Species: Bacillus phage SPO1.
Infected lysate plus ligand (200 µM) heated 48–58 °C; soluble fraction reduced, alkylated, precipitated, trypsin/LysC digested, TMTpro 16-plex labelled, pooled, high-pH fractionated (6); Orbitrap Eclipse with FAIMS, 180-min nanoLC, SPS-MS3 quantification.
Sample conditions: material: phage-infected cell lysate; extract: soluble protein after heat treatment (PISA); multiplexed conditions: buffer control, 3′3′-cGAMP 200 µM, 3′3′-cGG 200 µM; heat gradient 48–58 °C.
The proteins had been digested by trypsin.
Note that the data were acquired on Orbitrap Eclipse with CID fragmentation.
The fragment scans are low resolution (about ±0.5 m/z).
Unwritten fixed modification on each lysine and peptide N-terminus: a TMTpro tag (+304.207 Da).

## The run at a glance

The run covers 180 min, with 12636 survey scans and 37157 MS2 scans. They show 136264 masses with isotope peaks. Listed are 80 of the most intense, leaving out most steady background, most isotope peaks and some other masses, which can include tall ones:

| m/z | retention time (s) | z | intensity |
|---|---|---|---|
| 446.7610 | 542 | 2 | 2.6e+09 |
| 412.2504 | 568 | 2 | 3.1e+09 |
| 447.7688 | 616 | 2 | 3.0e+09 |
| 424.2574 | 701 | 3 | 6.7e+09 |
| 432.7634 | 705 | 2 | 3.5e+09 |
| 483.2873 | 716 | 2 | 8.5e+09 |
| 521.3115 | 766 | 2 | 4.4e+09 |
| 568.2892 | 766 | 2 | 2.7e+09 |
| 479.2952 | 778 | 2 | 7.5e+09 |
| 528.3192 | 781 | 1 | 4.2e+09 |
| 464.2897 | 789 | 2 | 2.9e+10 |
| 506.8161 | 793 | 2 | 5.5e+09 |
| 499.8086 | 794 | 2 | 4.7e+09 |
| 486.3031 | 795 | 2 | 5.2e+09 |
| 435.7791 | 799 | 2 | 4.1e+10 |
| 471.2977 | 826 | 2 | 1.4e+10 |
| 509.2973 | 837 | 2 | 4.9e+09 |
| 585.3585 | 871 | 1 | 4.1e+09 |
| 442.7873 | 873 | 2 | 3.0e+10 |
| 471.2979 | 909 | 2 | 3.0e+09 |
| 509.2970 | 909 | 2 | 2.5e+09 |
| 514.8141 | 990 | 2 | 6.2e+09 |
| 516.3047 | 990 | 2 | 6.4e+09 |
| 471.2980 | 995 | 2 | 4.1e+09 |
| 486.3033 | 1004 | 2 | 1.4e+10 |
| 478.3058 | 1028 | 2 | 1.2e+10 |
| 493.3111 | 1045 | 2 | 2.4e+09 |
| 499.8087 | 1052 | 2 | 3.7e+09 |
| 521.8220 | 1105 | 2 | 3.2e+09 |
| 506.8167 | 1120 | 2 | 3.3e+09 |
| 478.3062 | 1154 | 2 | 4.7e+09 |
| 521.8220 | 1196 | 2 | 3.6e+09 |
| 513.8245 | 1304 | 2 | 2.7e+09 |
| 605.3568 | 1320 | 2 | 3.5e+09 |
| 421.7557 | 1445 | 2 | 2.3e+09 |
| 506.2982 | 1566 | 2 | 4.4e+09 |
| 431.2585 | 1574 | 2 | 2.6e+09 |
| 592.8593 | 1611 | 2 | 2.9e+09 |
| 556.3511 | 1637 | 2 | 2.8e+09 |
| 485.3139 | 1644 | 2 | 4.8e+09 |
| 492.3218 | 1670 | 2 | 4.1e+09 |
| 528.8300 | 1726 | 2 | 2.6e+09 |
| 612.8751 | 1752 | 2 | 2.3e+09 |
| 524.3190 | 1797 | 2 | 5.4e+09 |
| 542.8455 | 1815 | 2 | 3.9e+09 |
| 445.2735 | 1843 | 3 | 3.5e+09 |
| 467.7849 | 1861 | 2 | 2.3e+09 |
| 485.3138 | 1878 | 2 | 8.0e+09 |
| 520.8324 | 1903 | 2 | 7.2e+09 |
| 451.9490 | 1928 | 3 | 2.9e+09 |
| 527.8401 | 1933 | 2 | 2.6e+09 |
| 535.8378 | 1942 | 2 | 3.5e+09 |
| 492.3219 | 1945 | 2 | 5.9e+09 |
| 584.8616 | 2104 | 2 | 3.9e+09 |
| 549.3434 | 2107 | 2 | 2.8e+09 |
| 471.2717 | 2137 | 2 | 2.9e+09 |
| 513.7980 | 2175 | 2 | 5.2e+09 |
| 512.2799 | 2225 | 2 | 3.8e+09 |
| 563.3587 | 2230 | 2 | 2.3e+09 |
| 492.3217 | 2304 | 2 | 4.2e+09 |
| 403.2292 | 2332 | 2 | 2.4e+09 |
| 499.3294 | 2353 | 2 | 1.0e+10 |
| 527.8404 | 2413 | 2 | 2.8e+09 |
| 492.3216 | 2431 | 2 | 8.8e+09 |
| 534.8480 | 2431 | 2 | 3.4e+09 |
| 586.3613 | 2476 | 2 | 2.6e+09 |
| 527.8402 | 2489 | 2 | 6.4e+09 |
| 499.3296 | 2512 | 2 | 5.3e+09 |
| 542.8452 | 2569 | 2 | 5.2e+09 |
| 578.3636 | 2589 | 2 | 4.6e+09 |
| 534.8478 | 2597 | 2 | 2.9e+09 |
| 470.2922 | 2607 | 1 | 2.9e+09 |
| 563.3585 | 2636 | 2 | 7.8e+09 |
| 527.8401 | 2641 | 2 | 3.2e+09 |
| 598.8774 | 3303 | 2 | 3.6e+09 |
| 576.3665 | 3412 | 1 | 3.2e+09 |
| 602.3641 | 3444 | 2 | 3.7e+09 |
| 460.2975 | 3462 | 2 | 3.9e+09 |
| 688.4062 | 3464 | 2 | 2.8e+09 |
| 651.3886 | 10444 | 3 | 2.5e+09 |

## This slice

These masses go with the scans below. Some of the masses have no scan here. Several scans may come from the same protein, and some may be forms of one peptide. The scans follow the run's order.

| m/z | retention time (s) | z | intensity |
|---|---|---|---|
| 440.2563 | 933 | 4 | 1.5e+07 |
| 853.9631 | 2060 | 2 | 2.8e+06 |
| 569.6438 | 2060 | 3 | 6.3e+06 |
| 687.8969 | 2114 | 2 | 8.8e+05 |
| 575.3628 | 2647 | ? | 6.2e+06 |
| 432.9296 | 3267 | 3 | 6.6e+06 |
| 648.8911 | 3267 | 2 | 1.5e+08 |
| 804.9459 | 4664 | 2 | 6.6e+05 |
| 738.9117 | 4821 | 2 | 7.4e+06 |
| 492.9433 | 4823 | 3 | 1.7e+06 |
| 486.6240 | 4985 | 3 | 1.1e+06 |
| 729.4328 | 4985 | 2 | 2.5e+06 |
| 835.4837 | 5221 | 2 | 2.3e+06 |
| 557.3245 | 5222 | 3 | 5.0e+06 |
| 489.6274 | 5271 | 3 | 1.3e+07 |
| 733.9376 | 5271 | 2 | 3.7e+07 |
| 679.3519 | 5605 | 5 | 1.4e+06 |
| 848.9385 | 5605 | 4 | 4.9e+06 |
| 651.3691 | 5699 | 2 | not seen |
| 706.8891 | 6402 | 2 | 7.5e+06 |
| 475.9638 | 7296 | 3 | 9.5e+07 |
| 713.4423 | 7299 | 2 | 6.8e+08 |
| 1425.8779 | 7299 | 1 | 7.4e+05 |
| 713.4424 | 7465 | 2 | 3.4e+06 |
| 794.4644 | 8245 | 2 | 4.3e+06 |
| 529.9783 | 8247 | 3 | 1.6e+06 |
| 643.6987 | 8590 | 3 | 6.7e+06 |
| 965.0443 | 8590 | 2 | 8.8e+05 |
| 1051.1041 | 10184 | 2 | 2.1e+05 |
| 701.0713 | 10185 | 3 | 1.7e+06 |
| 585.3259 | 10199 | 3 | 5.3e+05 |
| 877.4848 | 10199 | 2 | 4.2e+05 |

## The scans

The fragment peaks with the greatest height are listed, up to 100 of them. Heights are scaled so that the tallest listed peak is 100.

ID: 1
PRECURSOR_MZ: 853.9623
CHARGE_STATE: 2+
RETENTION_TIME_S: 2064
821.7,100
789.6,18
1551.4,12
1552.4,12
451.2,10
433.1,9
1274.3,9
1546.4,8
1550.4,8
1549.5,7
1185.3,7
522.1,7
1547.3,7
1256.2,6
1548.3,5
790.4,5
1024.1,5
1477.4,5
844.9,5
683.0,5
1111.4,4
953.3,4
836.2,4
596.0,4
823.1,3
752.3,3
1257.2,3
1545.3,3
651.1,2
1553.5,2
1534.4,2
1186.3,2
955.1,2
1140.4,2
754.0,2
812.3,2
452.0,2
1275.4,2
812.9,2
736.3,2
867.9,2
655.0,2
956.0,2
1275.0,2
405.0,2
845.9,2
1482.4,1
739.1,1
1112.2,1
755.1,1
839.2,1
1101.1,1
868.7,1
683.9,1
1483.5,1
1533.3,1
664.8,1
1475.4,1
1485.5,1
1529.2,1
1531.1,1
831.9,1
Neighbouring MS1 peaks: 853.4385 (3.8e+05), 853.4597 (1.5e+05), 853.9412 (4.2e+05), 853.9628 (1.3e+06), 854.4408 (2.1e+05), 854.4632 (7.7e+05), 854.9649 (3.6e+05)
Peaks accounted for:
mz,ion
451.2,y(1)
522.1,y(2)
651.1,y(3)
752.3,y(4)
953.3,y(6)
1024.1,y(7)
1111.4,y(8)
1274.3,y(9)
433.1,b(1)
596.0,b(2)
683.0,b(3)
754.0,b(4)
955.1,b(6)
1185.3,b(8)
452.0,y(1) iso1
683.9,b(3) iso1
956.0,b(6) iso1
1112.2,y(8) iso1
1186.3,b(8) iso1
Ranked matches:
#1 QYSANSTEAK, probability 99%

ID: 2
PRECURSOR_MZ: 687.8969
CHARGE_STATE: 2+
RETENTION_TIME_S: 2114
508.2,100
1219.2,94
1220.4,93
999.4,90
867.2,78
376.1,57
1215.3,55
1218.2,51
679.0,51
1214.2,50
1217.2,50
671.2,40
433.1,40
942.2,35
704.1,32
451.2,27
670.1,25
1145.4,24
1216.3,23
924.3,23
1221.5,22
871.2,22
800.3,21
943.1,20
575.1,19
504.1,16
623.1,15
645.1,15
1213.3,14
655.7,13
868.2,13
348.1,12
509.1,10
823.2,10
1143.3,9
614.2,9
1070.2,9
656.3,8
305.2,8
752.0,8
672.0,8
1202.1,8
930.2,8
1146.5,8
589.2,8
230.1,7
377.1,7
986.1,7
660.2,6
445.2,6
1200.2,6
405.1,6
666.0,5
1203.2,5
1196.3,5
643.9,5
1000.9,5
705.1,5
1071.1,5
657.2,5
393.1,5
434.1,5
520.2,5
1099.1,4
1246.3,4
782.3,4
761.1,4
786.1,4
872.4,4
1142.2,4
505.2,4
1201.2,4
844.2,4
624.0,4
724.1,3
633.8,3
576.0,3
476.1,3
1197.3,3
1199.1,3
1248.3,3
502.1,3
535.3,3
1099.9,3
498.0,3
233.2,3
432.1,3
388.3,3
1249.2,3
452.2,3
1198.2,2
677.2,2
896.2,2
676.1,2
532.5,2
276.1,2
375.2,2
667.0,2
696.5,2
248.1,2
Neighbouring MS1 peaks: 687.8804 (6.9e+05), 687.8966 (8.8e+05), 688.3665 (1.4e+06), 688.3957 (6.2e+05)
Peaks accounted for:
mz,ion
451.2,y(1)
614.2,y(2)
671.2,y(3)
800.3,y(4)
871.2,y(5)
942.2,y(6)
433.1,b(1)
504.1,b(2)
575.1,b(3)
704.1,b(4)
761.1,b(5)
924.3,b(6)
782.3,y(4)-H2O
405.1,a(1)
476.1,a(2)
679.0,p-H2O++
452.2,y(1) iso1
505.2,b(2) iso1
576.0,b(3) iso1
672.0,y(3) iso1
705.1,b(4) iso1
872.4,y(5) iso1
943.1,y(6) iso1
Ranked matches:
#1 QAAEGYK, probability 99%

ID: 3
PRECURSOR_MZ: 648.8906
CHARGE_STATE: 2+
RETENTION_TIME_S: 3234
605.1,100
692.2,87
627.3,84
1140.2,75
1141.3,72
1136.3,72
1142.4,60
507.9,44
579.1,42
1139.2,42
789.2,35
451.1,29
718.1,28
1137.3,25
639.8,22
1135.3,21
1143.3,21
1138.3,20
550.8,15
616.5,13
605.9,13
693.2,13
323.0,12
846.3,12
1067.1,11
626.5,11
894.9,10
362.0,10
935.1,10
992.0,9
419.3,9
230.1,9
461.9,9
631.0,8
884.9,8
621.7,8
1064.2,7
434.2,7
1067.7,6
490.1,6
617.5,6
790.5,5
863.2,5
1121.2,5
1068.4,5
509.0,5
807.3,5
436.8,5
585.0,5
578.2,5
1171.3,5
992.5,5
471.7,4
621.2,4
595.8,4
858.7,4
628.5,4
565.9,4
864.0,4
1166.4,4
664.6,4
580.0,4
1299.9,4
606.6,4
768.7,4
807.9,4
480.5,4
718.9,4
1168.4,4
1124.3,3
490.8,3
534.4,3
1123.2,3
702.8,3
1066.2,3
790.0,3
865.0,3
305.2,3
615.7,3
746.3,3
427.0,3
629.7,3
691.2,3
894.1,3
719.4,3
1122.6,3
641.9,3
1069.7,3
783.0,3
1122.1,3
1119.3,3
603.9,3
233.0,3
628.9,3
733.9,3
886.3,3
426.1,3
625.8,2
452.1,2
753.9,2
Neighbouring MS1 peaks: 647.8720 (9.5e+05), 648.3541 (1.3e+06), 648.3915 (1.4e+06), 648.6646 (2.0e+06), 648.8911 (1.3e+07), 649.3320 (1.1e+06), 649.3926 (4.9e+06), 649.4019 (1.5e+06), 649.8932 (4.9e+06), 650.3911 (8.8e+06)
Peaks accounted for:
mz,ion
451.1,y(1)
507.9,y(2)
579.1,y(3)
692.2,y(4)
807.3,y(5)
362.0,b(1)
605.1,b(4)
718.1,b(5)
789.2,b(6)
846.3,b(7)
461.9,a(3)
639.8,p-H2O++
452.1,y(1) iso1
509.0,y(2) iso1
580.0,y(3) iso1
693.2,y(4) iso1
790.0,b(6) iso1
Ranked matches:
#1 GGADLAGK, probability 99%

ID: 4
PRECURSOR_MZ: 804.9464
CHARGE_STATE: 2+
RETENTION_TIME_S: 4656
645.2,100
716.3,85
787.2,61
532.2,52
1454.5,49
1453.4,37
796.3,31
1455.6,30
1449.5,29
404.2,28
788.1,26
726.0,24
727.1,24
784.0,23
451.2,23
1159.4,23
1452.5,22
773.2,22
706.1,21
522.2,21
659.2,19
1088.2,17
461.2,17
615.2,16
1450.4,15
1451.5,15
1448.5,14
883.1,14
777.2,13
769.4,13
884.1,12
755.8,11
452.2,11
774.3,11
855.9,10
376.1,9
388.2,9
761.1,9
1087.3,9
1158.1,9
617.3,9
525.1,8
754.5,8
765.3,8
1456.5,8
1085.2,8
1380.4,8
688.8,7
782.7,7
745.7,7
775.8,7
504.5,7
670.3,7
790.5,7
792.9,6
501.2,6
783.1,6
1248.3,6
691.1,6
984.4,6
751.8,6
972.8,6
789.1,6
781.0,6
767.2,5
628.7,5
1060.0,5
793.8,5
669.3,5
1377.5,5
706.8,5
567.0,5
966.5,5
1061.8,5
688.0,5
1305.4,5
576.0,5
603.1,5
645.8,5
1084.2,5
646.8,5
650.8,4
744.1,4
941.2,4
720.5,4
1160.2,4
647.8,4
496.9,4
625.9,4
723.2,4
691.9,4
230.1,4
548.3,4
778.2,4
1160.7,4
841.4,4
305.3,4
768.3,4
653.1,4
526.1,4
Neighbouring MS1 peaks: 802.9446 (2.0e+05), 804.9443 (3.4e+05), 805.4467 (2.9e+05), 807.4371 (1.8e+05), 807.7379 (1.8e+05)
Peaks accounted for:
mz,ion
451.2,y(1)
522.2,y(2)
669.3,y(3)
525.1,b(2)
754.5,b(4)
883.1,b(5)
1087.3,b(7)
526.1,b(2) iso1
Ranked matches:
#1 GYTQEGFAK, probability 75%

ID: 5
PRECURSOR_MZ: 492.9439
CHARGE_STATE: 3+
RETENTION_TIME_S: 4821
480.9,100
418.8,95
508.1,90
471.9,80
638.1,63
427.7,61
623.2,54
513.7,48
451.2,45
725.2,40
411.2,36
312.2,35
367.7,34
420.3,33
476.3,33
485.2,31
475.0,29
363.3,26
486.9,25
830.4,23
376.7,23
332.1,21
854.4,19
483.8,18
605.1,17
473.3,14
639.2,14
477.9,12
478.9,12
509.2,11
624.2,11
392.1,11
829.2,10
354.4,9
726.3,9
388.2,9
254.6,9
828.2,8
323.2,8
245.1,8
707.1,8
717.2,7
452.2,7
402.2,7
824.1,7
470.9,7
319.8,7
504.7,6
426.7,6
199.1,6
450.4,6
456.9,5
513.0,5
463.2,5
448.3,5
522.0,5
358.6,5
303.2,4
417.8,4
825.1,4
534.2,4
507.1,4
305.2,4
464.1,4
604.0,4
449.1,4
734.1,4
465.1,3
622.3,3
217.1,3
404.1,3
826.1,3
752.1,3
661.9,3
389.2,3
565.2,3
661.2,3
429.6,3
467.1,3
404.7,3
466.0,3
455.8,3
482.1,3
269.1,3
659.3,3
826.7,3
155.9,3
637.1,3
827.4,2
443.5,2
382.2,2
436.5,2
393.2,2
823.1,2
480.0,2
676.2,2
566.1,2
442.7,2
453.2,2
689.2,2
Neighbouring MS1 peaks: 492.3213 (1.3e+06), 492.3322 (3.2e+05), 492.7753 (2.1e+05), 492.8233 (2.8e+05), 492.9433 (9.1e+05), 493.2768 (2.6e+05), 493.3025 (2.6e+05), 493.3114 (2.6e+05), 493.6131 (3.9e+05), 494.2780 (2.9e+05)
Peaks accounted for:
mz,ion
451.2,y(1)
508.1,y(2)
254.6,y(2)++
623.2,y(3)
312.2,y(3)++
376.7,y(4)++
420.3,y(5)++
392.1,b(1)
638.1,b(3)
725.2,b(4)
363.3,b(4)++
854.4,b(5)
427.7,b(5)++
485.2,b(6)++
513.7,b(7)++
605.1,y(3)-H2O
418.8,b(5)-H2O++
476.3,b(6)-H2O++
486.9,p-H2O+++
393.2,b(1) iso1
452.2,y(1) iso1
509.2,y(2) iso1
624.2,y(3) iso1
639.2,b(3) iso1
726.3,b(4) iso1
Ranked matches:
#1 SVFSEDGK, probability 99%

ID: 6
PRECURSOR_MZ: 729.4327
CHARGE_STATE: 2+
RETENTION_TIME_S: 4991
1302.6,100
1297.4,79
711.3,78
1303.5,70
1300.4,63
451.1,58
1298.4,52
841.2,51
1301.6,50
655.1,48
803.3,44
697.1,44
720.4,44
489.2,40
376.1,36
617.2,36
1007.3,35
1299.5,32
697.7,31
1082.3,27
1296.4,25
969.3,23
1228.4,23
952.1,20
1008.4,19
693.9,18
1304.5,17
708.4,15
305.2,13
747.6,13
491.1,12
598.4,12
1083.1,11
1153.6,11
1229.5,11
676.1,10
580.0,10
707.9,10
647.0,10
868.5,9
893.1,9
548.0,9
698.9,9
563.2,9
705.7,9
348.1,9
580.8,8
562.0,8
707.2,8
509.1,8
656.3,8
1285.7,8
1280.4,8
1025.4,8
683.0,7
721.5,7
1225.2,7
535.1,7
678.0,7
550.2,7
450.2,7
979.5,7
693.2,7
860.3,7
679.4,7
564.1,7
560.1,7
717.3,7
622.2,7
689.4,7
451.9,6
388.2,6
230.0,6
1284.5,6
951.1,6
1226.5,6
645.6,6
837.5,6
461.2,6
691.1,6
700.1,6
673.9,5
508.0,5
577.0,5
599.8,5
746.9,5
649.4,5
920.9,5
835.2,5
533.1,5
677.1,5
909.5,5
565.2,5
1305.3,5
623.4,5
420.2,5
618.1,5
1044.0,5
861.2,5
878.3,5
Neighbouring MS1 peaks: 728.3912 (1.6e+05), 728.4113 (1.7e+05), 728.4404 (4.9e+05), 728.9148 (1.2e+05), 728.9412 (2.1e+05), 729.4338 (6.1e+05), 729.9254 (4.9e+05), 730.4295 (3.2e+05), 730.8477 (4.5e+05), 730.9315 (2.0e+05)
Peaks accounted for:
mz,ion
451.1,y(1)
598.4,y(2)
655.1,y(3)
841.2,y(5)
969.3,y(6)
1082.3,y(7)
376.1,b(1)
489.2,b(2)
617.2,b(3)
803.3,b(5)
860.3,b(6)
1007.3,b(7)
348.1,a(1)
461.2,a(2)
720.4,p-H2O++
618.1,b(3) iso1
861.2,b(6) iso1
1008.4,b(7) iso1
Ranked matches:
#1 AIQGEGFK, probability 99%

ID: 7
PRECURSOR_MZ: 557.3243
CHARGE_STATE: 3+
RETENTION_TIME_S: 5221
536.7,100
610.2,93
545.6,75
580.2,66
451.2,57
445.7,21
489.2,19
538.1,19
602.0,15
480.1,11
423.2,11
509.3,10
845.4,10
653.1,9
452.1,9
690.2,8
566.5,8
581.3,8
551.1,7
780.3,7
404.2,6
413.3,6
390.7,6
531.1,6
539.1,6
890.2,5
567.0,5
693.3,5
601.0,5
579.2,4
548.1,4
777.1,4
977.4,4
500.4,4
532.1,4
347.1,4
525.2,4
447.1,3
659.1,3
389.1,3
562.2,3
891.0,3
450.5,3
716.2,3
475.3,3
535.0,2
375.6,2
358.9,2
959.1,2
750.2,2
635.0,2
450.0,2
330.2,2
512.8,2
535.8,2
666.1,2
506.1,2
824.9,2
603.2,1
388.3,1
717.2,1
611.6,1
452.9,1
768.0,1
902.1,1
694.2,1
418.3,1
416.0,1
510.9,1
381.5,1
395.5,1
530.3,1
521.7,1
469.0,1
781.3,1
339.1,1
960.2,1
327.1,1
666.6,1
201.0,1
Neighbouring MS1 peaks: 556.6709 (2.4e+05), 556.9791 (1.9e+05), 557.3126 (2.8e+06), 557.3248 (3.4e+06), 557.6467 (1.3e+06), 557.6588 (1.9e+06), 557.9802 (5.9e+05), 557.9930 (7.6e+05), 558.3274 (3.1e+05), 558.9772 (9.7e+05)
Peaks accounted for:
mz,ion
451.2,y(1)
580.2,y(2)
693.3,y(3)
780.3,y(4)
390.7,y(4)++
447.1,y(5)++
389.1,b(4)++
445.7,b(5)++
977.4,b(6)
489.2,b(6)++
545.6,b(7)++
610.2,b(8)++
562.2,y(2)-H2O
480.1,b(6)-H2O++
536.7,b(7)-H2O++
452.1,y(1) iso1
581.3,y(2) iso1
694.2,y(3) iso1
781.3,y(4) iso1
Ranked matches:
#1 TNEQLSLEK, probability 99%

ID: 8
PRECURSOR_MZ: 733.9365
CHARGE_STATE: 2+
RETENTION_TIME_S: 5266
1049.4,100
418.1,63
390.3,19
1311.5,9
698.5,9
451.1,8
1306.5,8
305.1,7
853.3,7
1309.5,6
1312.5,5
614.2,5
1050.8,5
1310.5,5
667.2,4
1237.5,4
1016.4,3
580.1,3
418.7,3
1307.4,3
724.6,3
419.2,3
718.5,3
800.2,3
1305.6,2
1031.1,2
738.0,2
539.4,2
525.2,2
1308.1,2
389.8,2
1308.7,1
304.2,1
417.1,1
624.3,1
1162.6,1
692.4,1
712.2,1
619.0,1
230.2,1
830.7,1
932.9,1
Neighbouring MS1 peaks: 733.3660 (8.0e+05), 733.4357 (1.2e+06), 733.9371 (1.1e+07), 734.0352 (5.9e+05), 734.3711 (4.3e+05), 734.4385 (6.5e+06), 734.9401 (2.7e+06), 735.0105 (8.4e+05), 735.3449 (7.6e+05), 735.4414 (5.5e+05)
Peaks accounted for:
mz,ion
451.1,y(1)
580.1,y(2)
667.2,y(3)
853.3,y(5)
1049.4,y(7)
418.1,b(1)
614.2,b(3)
800.2,b(5)
1016.4,b(7)
390.3,a(1)
Ranked matches:
#1 IPVDASEK, probability 99%

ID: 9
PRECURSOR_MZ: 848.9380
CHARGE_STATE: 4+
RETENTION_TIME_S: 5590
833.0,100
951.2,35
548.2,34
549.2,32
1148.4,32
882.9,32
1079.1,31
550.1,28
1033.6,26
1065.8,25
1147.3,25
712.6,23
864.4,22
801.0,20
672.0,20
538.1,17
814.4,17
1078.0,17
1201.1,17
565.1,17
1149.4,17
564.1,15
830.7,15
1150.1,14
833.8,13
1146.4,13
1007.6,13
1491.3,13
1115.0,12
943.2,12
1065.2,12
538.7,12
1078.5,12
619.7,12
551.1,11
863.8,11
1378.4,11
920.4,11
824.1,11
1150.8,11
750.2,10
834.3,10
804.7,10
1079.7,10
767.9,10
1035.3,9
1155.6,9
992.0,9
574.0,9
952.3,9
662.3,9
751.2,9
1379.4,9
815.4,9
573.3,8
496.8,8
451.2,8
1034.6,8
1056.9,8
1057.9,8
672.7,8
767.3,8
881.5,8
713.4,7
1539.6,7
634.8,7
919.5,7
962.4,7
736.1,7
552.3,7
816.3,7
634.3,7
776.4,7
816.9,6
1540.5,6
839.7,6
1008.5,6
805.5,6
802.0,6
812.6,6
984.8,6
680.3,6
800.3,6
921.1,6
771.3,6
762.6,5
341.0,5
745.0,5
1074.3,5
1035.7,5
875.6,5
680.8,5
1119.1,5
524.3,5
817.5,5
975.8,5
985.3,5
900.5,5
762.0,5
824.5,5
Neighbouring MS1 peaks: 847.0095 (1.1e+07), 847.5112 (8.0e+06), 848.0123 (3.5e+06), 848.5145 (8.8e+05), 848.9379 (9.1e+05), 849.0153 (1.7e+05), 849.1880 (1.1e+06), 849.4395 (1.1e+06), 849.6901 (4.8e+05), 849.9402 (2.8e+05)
Peaks accounted for:
mz,ion
451.2,y(1)
565.1,y(2)
680.3,y(3)
985.3,y(6)
619.7,y(8)++
882.9,y(13)++
951.2,y(14)++
1065.8,y(16)++
1115.0,y(17)++
1150.8,y(18)++
1201.1,y(19)++
564.1,b(3)
750.2,b(5)
1378.4,b(11)
921.1,b(15)++
984.8,b(16)++
1078.0,b(18)++
548.2,y(2)-NH3
662.3,y(3)-H2O
1146.4,b(9)-H2O
864.4,b(14)++ or b(6)
Ranked matches:
#1 STAADNQTAVDIHVLQGERPM(ox)SADNK, probability 99%

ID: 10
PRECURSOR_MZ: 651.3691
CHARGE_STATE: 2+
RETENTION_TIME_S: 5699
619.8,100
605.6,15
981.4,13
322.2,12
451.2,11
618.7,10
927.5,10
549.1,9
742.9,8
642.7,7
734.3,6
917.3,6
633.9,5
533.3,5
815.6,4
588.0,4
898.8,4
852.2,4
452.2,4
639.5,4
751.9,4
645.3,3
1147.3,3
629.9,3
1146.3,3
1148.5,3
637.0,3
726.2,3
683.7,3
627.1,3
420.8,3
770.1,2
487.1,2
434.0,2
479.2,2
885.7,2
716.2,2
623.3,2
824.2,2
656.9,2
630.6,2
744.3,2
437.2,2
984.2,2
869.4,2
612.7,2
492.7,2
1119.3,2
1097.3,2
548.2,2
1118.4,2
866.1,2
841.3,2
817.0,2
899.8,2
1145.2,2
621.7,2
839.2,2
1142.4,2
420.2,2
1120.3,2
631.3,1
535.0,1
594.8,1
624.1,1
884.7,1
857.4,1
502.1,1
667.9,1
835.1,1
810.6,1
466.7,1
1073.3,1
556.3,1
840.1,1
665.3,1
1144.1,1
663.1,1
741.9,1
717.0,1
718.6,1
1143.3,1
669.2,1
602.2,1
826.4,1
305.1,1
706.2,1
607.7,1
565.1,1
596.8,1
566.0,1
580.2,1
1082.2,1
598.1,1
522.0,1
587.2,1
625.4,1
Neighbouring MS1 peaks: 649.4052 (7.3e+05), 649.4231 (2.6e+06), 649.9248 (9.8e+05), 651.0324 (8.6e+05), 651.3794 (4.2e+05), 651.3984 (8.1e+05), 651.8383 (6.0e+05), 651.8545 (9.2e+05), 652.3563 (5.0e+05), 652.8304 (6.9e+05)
Peaks accounted for: no ion series assigned
Ranked matches: no peptide assigned

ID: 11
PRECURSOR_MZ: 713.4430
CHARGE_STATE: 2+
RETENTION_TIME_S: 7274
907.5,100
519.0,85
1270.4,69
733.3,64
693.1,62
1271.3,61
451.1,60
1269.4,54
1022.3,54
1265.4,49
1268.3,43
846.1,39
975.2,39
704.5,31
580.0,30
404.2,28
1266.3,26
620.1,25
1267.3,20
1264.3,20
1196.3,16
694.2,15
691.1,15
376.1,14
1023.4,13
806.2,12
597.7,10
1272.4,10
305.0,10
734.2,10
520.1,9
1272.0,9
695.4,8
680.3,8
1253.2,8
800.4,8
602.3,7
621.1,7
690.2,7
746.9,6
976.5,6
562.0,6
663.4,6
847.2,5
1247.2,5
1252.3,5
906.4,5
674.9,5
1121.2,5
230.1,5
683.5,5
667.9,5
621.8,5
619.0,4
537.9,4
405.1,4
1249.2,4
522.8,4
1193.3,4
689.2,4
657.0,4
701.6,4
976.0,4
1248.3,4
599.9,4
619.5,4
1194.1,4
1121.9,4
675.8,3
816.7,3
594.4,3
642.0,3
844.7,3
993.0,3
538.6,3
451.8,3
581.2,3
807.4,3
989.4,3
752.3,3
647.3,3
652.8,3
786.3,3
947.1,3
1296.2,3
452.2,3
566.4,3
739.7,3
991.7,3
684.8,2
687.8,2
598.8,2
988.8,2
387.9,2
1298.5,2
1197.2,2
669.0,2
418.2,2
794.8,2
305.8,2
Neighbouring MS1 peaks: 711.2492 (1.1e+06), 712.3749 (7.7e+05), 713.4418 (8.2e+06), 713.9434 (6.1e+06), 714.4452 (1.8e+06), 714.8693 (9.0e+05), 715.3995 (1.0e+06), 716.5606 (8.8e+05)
Peaks accounted for:
mz,ion
451.1,y(1)
580.0,y(2)
693.1,y(3)
806.2,y(4)
907.5,y(5)
1022.3,y(6)
404.2,b(1)
519.0,b(2)
620.1,b(3)
733.3,b(4)
846.1,b(5)
975.2,b(6)
376.1,a(1)
704.5,p-H2O++
405.1,b(1) iso1
520.1,b(2) iso1
621.1,b(3) iso1
694.2,y(3) iso1
734.2,b(4) iso1
807.4,y(4) iso1
847.2,b(5) iso1
1023.4,y(6) iso1
Ranked matches:
#1 VDTILEK, probability 99%

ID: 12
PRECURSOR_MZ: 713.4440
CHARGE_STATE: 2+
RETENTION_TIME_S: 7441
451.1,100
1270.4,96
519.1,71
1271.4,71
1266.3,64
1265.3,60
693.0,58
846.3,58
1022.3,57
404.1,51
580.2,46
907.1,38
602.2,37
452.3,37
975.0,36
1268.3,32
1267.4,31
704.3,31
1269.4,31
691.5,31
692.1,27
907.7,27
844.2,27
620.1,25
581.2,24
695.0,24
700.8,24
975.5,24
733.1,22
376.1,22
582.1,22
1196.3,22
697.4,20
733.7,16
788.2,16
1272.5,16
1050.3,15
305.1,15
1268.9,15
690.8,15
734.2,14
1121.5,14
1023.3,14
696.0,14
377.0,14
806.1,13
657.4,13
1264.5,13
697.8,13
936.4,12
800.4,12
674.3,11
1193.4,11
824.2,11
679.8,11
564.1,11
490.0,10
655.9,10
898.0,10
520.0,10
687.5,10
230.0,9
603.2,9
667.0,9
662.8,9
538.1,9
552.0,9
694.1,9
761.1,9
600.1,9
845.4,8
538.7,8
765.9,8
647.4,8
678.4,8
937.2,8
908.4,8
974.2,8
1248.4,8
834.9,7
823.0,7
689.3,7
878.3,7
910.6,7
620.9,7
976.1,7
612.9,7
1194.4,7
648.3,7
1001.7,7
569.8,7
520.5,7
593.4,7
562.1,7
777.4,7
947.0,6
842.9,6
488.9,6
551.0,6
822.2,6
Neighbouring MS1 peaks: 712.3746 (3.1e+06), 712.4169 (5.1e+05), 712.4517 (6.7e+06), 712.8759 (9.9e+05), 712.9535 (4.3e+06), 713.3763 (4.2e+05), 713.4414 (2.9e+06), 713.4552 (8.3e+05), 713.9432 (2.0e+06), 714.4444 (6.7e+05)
The same precursor as scan 11, but 3 min later. Shared peaks include scan 11's b(4), b(5), b(6), y(1), y(2), y(3), y(5) and y(6).
Peaks accounted for:
mz,ion
451.1,y(1)
580.2,y(2)
693.0,y(3)
907.1,y(5)
1022.3,y(6)
404.1,b(1)
519.1,b(2)
620.1,b(3)
733.1,b(4)
846.3,b(5)
975.5,b(6)
562.1,y(2)-H2O
602.2,b(3)-H2O
376.1,a(1)
704.3,p-H2O++
520.0,b(2) iso1
603.2,b(3)-H2O iso1
694.1,y(3) iso1
1023.3,y(6) iso1
Ranked matches:
#1 VDTILEK, probability 99%

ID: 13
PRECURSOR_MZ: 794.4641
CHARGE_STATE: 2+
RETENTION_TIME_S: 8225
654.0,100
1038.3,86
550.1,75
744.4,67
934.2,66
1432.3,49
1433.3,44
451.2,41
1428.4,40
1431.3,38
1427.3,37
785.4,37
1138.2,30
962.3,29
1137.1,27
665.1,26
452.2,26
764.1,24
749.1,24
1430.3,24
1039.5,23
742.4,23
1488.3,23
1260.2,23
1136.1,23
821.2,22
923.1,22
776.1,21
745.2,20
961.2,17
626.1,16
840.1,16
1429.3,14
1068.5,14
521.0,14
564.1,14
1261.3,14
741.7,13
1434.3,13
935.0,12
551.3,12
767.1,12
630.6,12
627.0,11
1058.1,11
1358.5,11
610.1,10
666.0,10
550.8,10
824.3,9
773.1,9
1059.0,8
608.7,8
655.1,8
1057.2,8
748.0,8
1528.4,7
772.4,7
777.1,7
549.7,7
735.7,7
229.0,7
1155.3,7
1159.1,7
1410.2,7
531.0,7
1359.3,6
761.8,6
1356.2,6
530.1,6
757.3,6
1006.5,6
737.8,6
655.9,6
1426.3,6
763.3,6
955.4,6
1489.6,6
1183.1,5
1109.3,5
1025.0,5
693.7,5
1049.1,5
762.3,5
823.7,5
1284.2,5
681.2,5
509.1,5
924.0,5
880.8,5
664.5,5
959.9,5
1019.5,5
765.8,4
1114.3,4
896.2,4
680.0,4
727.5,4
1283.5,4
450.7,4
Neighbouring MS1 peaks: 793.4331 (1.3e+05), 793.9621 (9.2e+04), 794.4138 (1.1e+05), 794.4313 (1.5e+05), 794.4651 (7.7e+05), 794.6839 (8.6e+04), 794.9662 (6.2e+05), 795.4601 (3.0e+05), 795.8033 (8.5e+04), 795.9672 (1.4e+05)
Peaks accounted for:
mz,ion
451.2,y(1)
550.1,y(2)
665.1,y(3)
764.1,y(4)
821.2,y(5)
934.2,y(6)
654.0,b(3)
767.1,b(4)
824.3,b(5)
923.1,b(6)
1038.3,b(7)
521.0,b(2)-H2O
749.1,b(4)-H2O
626.1,a(3)
785.4,p-H2O++
655.1,b(3) iso1
666.0,y(3) iso1
924.0,b(6) iso1
935.0,y(6) iso1
1039.5,b(7) iso1
Ranked matches:
#1 FSDLGVDVK, probability 99%

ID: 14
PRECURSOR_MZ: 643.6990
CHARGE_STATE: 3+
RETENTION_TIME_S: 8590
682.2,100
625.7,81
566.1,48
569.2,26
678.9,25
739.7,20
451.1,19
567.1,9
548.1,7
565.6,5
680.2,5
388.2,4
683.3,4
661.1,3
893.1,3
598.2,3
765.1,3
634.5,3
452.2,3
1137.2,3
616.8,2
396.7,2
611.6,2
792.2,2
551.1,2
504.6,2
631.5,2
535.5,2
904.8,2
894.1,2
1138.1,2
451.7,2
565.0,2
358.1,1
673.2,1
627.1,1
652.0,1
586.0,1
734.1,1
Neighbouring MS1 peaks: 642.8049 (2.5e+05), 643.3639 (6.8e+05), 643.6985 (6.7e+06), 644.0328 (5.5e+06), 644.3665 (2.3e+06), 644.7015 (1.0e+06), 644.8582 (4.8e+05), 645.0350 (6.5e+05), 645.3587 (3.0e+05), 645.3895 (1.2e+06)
Peaks accounted for:
mz,ion
451.1,y(1)
566.1,y(2)
792.2,y(4)
396.7,y(4)++
551.1,b(2)
765.1,b(4)
893.1,b(5)
504.6,b(6)++
1137.2,b(7)
569.2,b(7)++
625.7,b(8)++
682.2,b(9)++
548.1,y(2)-H2O
661.1,y(3)-H2O
616.8,b(8)-H2O++
739.7,b(10)++ or y(10)++
567.1,y(2) iso1
894.1,b(5) iso1
1138.1,b(7) iso1
Ranked matches:
#1 M(ox)VTLQDELLDK, probability 99%

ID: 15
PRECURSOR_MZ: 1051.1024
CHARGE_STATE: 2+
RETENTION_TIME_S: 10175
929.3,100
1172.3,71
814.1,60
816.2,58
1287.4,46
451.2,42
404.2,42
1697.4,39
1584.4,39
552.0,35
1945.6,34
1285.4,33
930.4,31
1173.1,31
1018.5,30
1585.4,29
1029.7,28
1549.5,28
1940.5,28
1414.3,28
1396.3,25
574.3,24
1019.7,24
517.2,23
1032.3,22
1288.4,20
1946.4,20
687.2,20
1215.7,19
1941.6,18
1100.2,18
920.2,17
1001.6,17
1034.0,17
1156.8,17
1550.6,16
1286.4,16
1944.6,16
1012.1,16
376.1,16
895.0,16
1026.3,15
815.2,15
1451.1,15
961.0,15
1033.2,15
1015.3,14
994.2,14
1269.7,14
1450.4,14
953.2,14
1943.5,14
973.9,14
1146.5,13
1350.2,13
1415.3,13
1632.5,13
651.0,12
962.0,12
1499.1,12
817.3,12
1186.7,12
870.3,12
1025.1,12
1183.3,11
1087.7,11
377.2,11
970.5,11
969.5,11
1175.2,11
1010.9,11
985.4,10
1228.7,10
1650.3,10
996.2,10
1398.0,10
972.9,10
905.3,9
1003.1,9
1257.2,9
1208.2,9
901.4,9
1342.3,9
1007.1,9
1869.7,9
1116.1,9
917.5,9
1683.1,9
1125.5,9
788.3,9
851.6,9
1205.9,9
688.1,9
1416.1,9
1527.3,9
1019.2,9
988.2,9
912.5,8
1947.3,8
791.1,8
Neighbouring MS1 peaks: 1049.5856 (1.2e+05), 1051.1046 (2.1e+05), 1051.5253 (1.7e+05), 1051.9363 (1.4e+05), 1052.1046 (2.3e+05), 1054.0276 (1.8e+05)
Peaks accounted for:
mz,ion
451.2,y(1)
552.0,y(2)
651.0,y(3)
814.1,y(4)
1172.3,y(8)
1285.4,y(9)
1414.3,y(10)
1584.4,y(12)
404.2,b(1)
517.2,b(2)
574.3,b(3)
687.2,b(4)
816.2,b(5)
1287.4,b(10)
1450.4,b(11)
1549.5,b(12)
1026.3,y(6)-H2O
1632.5,b(13)-H2O
376.1,a(1)
788.3,a(5)
901.4,a(6)
929.3,b(6) or y(5)
688.1,b(4) iso1
815.2,y(4) iso1
817.3,b(5) iso1
1173.1,y(8) iso1
1286.4,y(9) iso1
1288.4,b(10) iso1
1415.3,y(10) iso1
1550.6,b(12) iso1
1585.4,y(12) iso1
Ranked matches:
#1 VIGLEIGADDYVTK, probability 99%

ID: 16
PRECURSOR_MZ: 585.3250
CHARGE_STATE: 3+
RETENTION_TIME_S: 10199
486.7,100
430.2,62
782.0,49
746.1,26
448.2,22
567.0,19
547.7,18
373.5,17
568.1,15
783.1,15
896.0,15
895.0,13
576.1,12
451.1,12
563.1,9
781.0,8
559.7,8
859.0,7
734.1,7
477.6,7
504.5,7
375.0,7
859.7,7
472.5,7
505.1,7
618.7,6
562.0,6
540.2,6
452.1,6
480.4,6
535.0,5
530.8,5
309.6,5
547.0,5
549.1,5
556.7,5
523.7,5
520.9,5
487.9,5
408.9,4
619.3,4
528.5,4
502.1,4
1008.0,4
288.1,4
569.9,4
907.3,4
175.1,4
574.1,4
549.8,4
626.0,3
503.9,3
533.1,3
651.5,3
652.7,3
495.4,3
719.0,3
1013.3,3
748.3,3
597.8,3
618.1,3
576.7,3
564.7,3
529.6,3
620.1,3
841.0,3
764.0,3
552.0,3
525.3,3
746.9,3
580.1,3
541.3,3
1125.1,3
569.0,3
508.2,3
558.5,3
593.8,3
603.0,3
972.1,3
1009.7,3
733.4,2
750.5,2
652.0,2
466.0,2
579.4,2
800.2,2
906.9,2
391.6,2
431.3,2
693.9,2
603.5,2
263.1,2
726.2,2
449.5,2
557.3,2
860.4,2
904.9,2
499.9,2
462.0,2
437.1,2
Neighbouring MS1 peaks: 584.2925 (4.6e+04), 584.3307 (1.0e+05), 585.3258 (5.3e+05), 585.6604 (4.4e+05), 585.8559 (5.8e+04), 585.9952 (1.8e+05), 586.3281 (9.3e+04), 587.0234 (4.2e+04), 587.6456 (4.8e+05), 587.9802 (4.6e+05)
Peaks accounted for:
mz,ion
288.1,y(2)
375.0,y(3)
782.0,y(6)
895.0,y(7)
448.2,y(7)++
547.0,b(2)
618.1,b(3)
746.1,b(4)
373.5,b(4)++
430.2,b(5)++
486.7,b(6)++
746.9,b(4) iso1
783.1,y(6) iso1
Ranked matches:
#1 EIAQIIYDESLR, probability 99%

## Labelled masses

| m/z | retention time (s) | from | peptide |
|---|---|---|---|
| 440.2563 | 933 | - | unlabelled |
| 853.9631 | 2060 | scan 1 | QYSANSTEAK |
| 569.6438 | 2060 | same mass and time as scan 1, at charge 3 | QYSANSTEAK |
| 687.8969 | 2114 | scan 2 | QAAEGYK |
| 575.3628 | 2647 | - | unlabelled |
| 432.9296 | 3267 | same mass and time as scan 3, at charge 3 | GGADLAGK |
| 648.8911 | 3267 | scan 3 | GGADLAGK |
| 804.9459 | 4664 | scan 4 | GYTQEGFAK (uncertain) |
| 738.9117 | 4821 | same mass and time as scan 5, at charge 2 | SVFSEDGK |
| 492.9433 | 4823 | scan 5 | SVFSEDGK |
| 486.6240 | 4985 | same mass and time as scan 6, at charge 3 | AIQGEGFK |
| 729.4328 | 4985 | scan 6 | AIQGEGFK |
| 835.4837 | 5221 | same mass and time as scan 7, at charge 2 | TNEQLSLEK |
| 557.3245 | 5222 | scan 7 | TNEQLSLEK |
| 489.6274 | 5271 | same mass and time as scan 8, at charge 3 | IPVDASEK |
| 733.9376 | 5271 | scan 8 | IPVDASEK |
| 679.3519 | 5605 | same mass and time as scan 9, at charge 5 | STAADNQTAVDIHVLQGERPM(ox)SADNK |
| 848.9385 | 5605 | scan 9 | STAADNQTAVDIHVLQGERPM(ox)SADNK |
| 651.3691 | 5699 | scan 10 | unlabelled |
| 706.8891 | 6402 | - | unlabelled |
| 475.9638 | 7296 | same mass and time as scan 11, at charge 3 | VDTILEK |
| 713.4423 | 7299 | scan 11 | VDTILEK |
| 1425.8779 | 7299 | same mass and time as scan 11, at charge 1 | VDTILEK |
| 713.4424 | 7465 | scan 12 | VDTILEK |
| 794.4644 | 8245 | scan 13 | FSDLGVDVK |
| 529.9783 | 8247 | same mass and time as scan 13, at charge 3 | FSDLGVDVK |
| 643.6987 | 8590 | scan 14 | M(ox)VTLQDELLDK |
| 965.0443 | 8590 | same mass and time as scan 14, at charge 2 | M(ox)VTLQDELLDK |
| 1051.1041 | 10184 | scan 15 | VIGLEIGADDYVTK |
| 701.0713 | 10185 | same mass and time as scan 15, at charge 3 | VIGLEIGADDYVTK |
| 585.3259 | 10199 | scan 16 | EIAQIIYDESLR |
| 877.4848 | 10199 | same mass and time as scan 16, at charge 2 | EIAQIIYDESLR |